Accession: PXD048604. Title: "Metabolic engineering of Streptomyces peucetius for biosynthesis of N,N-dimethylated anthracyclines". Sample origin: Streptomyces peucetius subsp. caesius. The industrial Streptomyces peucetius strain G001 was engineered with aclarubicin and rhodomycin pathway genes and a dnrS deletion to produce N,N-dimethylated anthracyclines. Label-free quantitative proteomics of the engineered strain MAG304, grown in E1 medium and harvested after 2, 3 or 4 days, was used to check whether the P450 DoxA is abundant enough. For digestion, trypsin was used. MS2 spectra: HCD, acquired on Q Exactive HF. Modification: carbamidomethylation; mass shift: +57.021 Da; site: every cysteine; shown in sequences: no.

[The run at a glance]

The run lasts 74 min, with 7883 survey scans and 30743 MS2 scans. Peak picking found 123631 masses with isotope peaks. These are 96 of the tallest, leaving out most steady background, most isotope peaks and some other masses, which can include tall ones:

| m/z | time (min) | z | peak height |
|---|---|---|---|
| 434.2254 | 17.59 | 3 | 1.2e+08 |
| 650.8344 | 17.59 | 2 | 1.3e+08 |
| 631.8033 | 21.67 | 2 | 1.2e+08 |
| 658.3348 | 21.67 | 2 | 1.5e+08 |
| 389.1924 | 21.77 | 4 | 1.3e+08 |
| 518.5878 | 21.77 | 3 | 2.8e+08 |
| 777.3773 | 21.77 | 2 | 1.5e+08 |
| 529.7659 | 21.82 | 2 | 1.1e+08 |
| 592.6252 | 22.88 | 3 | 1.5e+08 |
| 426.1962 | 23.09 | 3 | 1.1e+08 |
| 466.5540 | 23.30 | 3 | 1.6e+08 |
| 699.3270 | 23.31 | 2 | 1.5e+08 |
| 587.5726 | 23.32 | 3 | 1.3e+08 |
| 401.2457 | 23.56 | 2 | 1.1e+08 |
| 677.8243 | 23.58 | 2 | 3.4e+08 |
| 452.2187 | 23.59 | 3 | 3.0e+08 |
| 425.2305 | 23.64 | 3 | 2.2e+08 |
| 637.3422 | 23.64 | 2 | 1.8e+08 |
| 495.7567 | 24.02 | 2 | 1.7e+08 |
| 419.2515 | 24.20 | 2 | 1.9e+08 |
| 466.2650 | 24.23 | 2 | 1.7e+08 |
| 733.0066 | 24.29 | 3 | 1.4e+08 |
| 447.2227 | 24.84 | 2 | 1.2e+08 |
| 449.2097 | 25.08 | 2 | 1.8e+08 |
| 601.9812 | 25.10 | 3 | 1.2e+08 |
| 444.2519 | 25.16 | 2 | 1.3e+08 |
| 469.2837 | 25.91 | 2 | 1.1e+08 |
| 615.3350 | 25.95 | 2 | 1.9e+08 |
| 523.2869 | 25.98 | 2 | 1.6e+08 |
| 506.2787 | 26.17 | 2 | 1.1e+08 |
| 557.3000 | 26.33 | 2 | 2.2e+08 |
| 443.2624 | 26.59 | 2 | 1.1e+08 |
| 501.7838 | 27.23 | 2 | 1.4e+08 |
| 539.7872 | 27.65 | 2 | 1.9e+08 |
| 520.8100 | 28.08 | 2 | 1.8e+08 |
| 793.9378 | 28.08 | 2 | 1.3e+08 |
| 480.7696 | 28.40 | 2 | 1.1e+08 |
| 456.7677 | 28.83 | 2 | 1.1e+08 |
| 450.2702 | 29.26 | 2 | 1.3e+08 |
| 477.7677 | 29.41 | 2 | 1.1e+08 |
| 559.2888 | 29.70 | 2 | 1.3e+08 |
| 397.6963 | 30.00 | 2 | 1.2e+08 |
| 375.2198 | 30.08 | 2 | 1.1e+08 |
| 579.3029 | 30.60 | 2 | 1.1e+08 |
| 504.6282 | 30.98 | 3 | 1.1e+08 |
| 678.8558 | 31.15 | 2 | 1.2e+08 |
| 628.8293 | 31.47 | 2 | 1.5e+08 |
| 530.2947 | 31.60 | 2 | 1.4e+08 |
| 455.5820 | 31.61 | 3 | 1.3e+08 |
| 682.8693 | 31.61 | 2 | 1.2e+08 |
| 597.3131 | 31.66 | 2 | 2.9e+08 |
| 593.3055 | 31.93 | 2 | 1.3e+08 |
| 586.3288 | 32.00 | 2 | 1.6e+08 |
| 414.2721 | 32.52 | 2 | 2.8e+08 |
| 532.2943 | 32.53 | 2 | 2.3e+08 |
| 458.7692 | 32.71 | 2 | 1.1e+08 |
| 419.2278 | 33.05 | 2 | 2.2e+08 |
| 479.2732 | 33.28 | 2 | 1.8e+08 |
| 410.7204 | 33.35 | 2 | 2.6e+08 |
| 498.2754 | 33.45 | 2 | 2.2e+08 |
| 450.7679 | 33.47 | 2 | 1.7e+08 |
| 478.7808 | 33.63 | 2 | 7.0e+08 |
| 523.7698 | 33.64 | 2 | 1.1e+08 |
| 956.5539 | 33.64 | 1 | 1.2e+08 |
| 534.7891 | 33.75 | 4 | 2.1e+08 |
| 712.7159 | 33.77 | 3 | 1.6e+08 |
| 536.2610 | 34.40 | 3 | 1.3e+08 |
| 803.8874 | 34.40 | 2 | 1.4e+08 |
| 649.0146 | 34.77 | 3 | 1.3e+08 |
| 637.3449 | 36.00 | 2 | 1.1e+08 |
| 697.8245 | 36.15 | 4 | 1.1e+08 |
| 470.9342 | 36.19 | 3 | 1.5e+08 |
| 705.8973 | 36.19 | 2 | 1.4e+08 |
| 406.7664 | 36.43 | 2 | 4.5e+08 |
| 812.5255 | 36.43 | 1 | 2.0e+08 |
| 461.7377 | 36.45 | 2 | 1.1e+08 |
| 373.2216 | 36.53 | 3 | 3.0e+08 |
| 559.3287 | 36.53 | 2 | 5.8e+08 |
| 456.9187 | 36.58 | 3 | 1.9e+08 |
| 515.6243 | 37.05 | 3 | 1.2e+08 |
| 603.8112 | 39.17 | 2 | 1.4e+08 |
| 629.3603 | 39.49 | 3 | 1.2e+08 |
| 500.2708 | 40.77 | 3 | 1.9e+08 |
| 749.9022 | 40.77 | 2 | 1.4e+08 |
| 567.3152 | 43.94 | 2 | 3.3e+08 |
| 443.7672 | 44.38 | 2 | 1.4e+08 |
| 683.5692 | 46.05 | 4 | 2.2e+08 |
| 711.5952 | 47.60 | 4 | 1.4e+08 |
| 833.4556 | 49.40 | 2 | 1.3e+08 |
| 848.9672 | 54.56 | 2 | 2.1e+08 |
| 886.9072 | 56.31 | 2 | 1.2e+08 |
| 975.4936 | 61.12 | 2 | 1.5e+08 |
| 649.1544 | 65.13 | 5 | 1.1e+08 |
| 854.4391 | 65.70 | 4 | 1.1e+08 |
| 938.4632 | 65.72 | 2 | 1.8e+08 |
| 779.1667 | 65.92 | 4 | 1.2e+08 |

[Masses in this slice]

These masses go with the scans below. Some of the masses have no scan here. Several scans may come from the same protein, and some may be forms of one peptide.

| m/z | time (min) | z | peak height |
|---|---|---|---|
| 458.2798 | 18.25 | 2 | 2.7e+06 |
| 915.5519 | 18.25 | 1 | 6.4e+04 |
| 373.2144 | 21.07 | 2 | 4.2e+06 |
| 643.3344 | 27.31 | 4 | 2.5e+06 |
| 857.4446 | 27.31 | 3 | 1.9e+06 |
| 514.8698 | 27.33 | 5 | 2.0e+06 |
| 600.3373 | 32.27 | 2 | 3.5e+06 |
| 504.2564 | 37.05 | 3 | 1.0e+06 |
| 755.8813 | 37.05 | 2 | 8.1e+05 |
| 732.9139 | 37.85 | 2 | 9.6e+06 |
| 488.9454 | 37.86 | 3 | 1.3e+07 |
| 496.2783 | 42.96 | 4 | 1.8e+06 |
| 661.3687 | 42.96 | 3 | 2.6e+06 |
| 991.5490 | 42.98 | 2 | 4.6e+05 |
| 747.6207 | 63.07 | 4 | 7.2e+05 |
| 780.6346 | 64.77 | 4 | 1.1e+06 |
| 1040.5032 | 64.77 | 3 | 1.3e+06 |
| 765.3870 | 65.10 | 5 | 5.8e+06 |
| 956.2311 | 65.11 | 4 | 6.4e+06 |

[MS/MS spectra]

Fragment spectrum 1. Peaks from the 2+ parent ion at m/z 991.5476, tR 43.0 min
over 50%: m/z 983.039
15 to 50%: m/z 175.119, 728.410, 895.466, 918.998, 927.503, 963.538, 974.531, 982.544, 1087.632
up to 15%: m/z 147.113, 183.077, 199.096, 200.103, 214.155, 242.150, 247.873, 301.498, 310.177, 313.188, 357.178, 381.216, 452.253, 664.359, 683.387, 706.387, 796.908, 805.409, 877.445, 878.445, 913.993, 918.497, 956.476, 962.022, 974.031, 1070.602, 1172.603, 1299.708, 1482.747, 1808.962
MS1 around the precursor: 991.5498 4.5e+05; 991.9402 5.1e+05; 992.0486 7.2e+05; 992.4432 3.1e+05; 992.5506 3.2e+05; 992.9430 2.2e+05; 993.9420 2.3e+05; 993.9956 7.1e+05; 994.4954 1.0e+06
Fragment assignments: 147.113 y1, 1087.632 y9, 1299.708 y11, 728.410 y12++, 242.150 b2, 313.188 b3, 683.387 b6, 895.466 b8, 805.409 b14++, 918.497 b16++, 1070.602 y9-NH3, 918.998 y16-NH3++, 878.445 b8-NH3, 214.155 a2, 982.544 precursor-H2O++, 983.039 precursor-NH3++
Best candidate: QIAVDRPDMQGRLEILK, probability 95%
From: ATP-dependent zinc metalloprotease FtsH (ftsH, A0ABY6I9C2)

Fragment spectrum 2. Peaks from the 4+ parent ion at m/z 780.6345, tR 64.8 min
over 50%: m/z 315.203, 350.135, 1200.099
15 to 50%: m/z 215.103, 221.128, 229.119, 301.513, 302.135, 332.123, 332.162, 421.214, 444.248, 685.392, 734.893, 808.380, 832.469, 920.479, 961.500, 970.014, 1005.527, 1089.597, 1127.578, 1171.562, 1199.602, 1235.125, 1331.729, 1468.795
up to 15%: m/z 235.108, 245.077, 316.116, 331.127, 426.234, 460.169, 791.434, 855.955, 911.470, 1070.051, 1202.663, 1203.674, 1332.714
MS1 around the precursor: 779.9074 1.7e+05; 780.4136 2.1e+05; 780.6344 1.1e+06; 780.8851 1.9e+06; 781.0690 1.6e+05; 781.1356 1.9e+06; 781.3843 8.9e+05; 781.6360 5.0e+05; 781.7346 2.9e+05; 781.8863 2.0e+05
Fragment assignments: 315.203 y3, 444.248 y4, 685.392 y6, 832.469 y7, 961.500 y8, 1089.597 y9, 1202.663 y10, 1331.729 y11, 1468.795 y12, 734.893 y12++, 791.434 y13++, 855.955 y14++, 920.479 y15++, 970.014 y16++, 1005.527 y17++, 1070.051 y18++, 1127.578 y19++, 1199.602 y21++, 1235.125 y22++, 426.234 y4-H2O, 911.470 y15-H2O++, 332.162 b3-H2O, 215.103 DV internal, 229.119 VE internal, 235.108 FS internal, 245.077 DE internal, 302.135 SDV internal, 316.116 DEA internal, 331.127 AGSD internal, 332.123 FSD-H2O internal, 350.135 FSD internal, 1200.099 y21++ iso1, 1203.674 y10 iso1
Best candidate: TTFSDVAGSDEAVEELHEIKEFLQEPAK, probability 99%
From: ATP-dependent zinc metalloprotease FtsH (ftsH, A0ABY6I9C2)

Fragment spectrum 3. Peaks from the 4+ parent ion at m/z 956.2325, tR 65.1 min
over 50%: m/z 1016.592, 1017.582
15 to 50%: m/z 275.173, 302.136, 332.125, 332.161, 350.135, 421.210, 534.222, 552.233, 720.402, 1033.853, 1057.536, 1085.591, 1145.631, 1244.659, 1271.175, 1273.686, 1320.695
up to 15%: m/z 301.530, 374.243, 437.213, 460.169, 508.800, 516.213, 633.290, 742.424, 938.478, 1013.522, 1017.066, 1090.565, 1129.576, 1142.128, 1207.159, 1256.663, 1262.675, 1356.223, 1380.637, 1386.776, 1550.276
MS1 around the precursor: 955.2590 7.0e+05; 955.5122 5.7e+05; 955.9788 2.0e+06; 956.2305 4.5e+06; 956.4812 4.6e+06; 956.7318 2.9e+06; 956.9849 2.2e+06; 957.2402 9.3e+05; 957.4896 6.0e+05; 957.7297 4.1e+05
Fragment assignments: 275.173 y3, 374.243 y4, 720.402 y7, 1016.592 y10, 508.800 y10++, 1145.631 y11, 1273.686 y12, 1386.776 y13, 1017.066 y18++, 1085.591 y19++, 1142.128 y20++, 1271.175 y22++, 1320.695 y23++, 1356.223 y24++, 1550.276 y28++, 1033.853 y28+++, 1057.536 y29+++, 1090.565 y30+++, 552.233 b5, 1256.663 y12-NH3, 1262.675 y22-NH3++, 332.161 b3-H2O, 534.222 b5-H2O, 633.290 b6-H2O, 302.136 SDV internal, 332.125 FSD-H2O internal, 350.135 FSD internal
Best candidate: TTFSDVAGSDEAVEELHEIKEFLQEPAKFQAVGAK via the M+1 peak, probability 90%
From: ATP-dependent zinc metalloprotease FtsH (ftsH, A0ABY6I9C2)

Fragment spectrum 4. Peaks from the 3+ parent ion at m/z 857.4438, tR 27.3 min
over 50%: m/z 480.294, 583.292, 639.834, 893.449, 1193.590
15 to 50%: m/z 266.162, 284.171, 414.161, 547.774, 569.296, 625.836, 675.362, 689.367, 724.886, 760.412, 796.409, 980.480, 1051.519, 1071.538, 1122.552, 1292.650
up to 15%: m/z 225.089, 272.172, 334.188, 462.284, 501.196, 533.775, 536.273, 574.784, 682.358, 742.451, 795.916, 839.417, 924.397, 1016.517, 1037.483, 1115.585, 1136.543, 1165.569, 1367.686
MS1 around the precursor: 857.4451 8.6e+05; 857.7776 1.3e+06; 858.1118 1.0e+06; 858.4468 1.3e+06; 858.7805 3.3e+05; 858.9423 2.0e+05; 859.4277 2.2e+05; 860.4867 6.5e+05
Fragment assignments: 284.171 y2, 480.294 y4, 682.358 y6, 893.449 y8, 980.480 y9, 1051.519 y10, 1122.552 y11, 1193.590 y12, 1292.650 y13, 547.774 b10++, 1165.569 b11, 583.292 b11++, 639.834 b12++, 689.367 b13++, 724.886 b14++, 760.412 b15++, 795.916 b16++, 266.162 y2-H2O, 462.284 y4-H2O, 574.784 b11-NH3++, 334.188 PVH internal, 414.161 PNSD internal
Best candidate: KITAYHEGGHALVAAASPNSDPVHK, probability 99%
From: ATP-dependent zinc metalloprotease FtsH (ftsH, A0ABY6I9C2)

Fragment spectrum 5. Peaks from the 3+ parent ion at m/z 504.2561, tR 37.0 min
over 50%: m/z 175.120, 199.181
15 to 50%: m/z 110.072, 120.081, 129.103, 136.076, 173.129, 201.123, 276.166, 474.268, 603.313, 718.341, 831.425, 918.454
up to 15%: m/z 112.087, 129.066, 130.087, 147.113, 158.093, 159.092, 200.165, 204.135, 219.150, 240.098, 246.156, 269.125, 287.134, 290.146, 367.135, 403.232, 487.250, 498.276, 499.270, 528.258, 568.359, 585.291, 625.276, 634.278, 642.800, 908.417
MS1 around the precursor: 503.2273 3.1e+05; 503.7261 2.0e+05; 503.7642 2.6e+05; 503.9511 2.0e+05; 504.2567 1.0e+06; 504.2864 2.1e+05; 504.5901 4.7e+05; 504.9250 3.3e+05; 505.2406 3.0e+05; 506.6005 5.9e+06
Fragment assignments: 175.120 y1, 290.146 y2, 403.232 y3, 474.268 y4, 603.313 y5, 718.341 y6, 831.425 y7, 918.454 y8, 528.258 y9++, 585.291 y10++, 642.800 y11++, 158.093 y1-NH3, 634.278 y11-NH3++, 199.181 a2, 173.129 SL-CO internal, 201.123 SL internal, 367.135 DNH internal, 110.072 imm(H), 112.087 imm(R-NH3)
Best candidate: LIDNHSLDEAIDR, probability 99%
From: ATP-dependent zinc metalloprotease FtsH (ftsH, A0ABY6I9C2)

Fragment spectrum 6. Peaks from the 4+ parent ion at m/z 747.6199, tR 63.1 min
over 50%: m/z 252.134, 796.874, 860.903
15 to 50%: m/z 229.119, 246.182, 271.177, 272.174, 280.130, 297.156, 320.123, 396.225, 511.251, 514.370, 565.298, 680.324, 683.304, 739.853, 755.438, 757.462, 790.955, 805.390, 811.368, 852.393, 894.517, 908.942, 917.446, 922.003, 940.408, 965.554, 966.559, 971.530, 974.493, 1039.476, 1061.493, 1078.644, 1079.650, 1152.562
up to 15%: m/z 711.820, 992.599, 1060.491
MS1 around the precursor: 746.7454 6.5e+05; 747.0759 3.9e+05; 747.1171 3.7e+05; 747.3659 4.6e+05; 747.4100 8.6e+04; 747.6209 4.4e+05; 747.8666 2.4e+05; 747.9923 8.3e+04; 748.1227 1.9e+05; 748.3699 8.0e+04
Fragment assignments: 246.182 y2, 565.298 y5, 680.324 y6, 811.368 y7, 940.408 y8, 1039.476 y9, 1152.562 y10, 683.304 b14++, 739.853 b15++, 796.874 b16++, 860.903 b17++, 917.446 b18++, 852.393 b17-NH3++, 229.119 VE internal, 320.123 DGF internal
Best candidate: GAGLGGGHDEREQTLNQLLVEMDGFDVK via the M+2 peak, probability 90%
From: ATP-dependent zinc metalloprotease FtsH (ftsH, A0ABY6I9C2)

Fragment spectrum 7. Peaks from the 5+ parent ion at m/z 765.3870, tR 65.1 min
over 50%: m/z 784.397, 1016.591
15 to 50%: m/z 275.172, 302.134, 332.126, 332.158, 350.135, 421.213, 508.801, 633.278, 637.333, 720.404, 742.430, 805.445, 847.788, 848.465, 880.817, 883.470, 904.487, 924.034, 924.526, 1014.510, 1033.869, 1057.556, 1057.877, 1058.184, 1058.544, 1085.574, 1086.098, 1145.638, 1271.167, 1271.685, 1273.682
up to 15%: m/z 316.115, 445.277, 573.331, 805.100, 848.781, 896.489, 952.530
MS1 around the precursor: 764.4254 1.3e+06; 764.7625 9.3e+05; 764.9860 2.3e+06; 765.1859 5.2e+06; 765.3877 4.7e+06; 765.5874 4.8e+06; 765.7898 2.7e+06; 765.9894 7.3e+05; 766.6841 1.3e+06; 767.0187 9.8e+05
Fragment assignments: 275.172 y3, 445.277 y5, 573.331 y6, 720.404 y7, 1016.591 y10, 508.801 y10++, 1145.638 y11, 1273.682 y12, 952.530 y17++, 1085.574 y19++, 1271.167 y22++, 847.788 y22+++, 880.817 y23+++, 904.487 y24+++, 1033.869 y28+++, 1057.556 y29+++, 332.158 b3-H2O, 633.278 b6-H2O, 302.134 SDV internal, 316.115 DEA internal, 332.126 FSD-H2O internal, 350.135 FSD internal
Best candidate: TTFSDVAGSDEAVEELHEIKEFLQEPAKFQAVGAK via the M+2 peak, probability 90%
From: ATP-dependent zinc metalloprotease FtsH (ftsH, A0ABY6I9C2)

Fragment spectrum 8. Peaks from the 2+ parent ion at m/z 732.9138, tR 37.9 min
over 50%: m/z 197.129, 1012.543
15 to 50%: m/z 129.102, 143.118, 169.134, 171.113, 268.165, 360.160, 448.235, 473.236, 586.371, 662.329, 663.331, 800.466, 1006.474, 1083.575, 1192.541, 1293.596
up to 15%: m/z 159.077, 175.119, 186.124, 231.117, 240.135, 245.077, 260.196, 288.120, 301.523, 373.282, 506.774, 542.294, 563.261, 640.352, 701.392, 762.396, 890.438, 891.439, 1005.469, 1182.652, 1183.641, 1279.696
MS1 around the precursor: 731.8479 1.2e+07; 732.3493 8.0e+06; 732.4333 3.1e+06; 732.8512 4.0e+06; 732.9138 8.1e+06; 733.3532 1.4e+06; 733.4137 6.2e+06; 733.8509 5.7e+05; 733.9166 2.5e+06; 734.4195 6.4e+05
Fragment assignments: 175.119 y1, 586.371 y6, 701.392 y7, 800.466 y8, 1012.543 y10, 506.774 y10++, 1083.575 y11, 542.294 y11++, 1182.652 y12, 1279.696 y13, 640.352 y13++, 186.124 b2, 268.165 PVA internal
Best candidate: GKPVAPDVDLGAVAR, probability 99%
From: ATP-dependent zinc metalloprotease FtsH (ftsH, A0ABY6I9C2)
Probably co-isolated: AVTGEDEVVDLCR, charge 2, m/z 731.85; its peaks: 171.113 b2, 448.235 y3, 563.261 y4, 662.329 y5, 890.438 y7, 1005.469 y8

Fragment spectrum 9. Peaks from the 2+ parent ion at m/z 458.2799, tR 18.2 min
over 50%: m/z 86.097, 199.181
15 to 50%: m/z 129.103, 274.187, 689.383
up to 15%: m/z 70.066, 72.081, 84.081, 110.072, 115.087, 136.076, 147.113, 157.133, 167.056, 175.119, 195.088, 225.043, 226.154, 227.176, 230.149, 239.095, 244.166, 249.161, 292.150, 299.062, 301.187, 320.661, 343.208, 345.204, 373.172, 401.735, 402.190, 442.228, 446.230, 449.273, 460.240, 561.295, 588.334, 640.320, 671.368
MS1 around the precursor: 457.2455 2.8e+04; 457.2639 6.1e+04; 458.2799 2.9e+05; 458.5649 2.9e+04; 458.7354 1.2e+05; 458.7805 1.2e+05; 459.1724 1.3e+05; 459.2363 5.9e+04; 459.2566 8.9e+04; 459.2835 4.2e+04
Fragment assignments: 147.113 y1, 244.166 y2, 460.240 y4, 588.334 y5, 689.383 y6, 401.735 y7++, 227.176 b2, 129.103 y1-H2O, 226.154 y2-H2O, 442.228 y4-H2O, 671.368 y6-H2O, 199.181 a2, 449.273 precursor-H2O++, 230.149 TK internal, 70.066 imm(P), 84.081 imm(K-NH3), 86.097 imm(L/I)
Best candidate: LITKDTPK, probability 99%
From: ATP-dependent zinc metalloprotease FtsH (ftsH, A0ABY6I9C2)

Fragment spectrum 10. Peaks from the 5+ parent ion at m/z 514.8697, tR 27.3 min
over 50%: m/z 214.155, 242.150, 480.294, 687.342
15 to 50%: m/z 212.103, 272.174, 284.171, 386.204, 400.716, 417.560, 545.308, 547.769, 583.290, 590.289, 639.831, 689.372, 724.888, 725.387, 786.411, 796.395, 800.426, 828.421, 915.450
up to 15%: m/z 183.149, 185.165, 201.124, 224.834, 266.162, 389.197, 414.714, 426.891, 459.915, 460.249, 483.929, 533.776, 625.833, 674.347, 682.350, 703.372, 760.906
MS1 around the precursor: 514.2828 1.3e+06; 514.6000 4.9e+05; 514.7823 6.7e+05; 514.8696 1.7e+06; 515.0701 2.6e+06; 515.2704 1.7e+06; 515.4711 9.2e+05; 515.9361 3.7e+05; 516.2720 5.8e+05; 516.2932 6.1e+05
The same neutral mass as scan 4, at another charge and at about the same time. Shared peaks include that scan's b10++, b11++, b12++, b13++, b14++, y2, y4 and y6.
Fragment assignments: 284.171 y2, 480.294 y4, 682.350 y6, 796.395 y7, 703.372 y14++, 547.769 b10++, 583.290 b11++, 389.197 b11+++, 639.831 b12++, 426.891 b12+++, 689.372 b13++, 459.915 b13+++, 724.888 b14++, 266.162 y2-H2O, 242.150 VAA internal, 460.249 b13+++ iso1, 725.387 b14++ iso1
Best candidate: KITAYHEGGHALVAAASPNSDPVHK, probability 90%
From: ATP-dependent zinc metalloprotease FtsH (ftsH, A0ABY6I9C2)

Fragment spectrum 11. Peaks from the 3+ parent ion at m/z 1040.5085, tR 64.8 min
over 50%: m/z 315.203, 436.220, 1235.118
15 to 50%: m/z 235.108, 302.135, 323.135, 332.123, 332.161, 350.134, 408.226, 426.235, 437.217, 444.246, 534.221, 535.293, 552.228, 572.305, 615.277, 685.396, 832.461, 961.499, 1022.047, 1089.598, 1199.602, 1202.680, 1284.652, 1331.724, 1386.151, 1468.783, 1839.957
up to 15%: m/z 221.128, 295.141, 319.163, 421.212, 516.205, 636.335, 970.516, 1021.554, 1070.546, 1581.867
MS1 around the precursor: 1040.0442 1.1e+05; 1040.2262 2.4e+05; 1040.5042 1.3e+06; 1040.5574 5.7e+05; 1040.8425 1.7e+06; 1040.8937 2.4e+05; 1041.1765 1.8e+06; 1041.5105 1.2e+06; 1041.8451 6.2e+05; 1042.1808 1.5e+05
Same neutral mass as scan 2, at another charge and at about the same time. Recurring here: scan 2's y7, y8, y9, y10, y11, y12, y21++ and y22++.
Fragment assignments: 315.203 y3, 444.246 y4, 572.305 y5, 685.396 y6, 832.461 y7, 961.499 y8, 1089.598 y9, 1202.680 y10, 1331.724 y11, 1468.783 y12, 1581.867 y13, 1839.957 y15, 1199.602 y21++, 1235.118 y22++, 1284.652 y23++, 552.228 b5, 426.235 y4-H2O, 332.161 b3-H2O, 534.221 b5-H2O, 235.108 FS internal, 302.135 SDV internal, 332.123 FSD-H2O internal, 350.134 FSD internal
Best candidate: TTFSDVAGSDEAVEELHEIKEFLQEPAK, probability 99%
From: ATP-dependent zinc metalloprotease FtsH (ftsH, A0ABY6I9C2)

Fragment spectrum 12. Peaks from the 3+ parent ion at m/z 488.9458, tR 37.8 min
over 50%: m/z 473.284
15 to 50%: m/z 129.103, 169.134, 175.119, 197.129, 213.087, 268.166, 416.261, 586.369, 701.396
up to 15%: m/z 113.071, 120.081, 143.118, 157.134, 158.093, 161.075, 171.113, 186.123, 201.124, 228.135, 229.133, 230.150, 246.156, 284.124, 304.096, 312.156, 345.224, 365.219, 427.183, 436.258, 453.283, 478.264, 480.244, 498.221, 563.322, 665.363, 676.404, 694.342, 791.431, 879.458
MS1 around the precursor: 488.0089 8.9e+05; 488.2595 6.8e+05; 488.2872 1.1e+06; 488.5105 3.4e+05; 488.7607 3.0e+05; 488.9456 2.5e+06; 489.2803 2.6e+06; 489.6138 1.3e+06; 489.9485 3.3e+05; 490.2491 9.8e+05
The same neutral mass as scan 8, in a different charge state and at about the same time. Shared peaks include that scan's b2, y1, y6 and y7.
Fragment assignments: 175.119 y1, 246.156 y2, 345.224 y3, 416.261 y4, 473.284 y5, 586.369 y6, 701.396 y7, 186.123 b2, 453.283 b5, 665.363 b7, 879.458 b9, 158.093 y1-NH3, 229.133 y2-NH3, 365.219 b4-NH3, 436.258 b5-NH3, 143.118 VA-CO internal, 169.134 PV-CO internal, 171.113 VA internal, 197.129 PV internal, 213.087 PD internal, 228.135 GAV internal, 268.166 PVA internal, 284.124 APD internal, 312.156 PDV internal, 427.183 PDVD internal, 480.244 PVAPD internal
Best candidate: GKPVAPDVDLGAVAR, probability 98%
From: ATP-dependent zinc metalloprotease FtsH (ftsH, A0ABY6I9C2)

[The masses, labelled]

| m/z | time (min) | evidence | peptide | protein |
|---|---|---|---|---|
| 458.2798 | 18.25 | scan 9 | LITKDTPK | ftsH |
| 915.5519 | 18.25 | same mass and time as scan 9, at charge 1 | LITKDTPK | ftsH |
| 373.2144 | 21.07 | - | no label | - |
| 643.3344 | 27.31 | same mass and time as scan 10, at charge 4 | KITAYHEGGHALVAAASPNSDPVHK | ftsH |
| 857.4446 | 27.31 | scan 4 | KITAYHEGGHALVAAASPNSDPVHK | ftsH |
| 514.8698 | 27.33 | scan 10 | KITAYHEGGHALVAAASPNSDPVHK | ftsH |
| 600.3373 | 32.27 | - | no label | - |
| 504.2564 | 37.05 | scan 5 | LIDNHSLDEAIDR | ftsH |
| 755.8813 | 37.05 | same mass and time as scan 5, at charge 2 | LIDNHSLDEAIDR | ftsH |
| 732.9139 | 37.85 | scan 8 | GKPVAPDVDLGAVAR | ftsH |
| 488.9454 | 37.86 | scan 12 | GKPVAPDVDLGAVAR | ftsH |
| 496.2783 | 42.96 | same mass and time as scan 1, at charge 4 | QIAVDRPDMQGRLEILK | ftsH |
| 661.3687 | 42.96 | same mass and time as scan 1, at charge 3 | QIAVDRPDMQGRLEILK | ftsH |
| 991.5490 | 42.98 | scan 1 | QIAVDRPDMQGRLEILK | ftsH |
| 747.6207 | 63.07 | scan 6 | GAGLGGGHDEREQTLNQLLVEMDGFDVK via the M+2 peak | ftsH |
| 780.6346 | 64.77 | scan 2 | TTFSDVAGSDEAVEELHEIKEFLQEPAK | ftsH |
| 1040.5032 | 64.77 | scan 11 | TTFSDVAGSDEAVEELHEIKEFLQEPAK | ftsH |
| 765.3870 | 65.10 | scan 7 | TTFSDVAGSDEAVEELHEIKEFLQEPAKFQAVGAK via the M+2 peak | ftsH |
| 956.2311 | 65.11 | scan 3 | TTFSDVAGSDEAVEELHEIKEFLQEPAKFQAVGAK via the M+1 peak | ftsH |

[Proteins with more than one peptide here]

- Scans 1, 2, 3, 4, 5, 6, 7, 8, 9, 10, 11 and 12: 8 peptides of ATP-dependent zinc metalloprotease FtsH (ftsH, A0ABY6I9C2). These scans cover residues 160-202, 280-307, 335-351, 356-370, 398-410 and 428-452 of its 677 residues.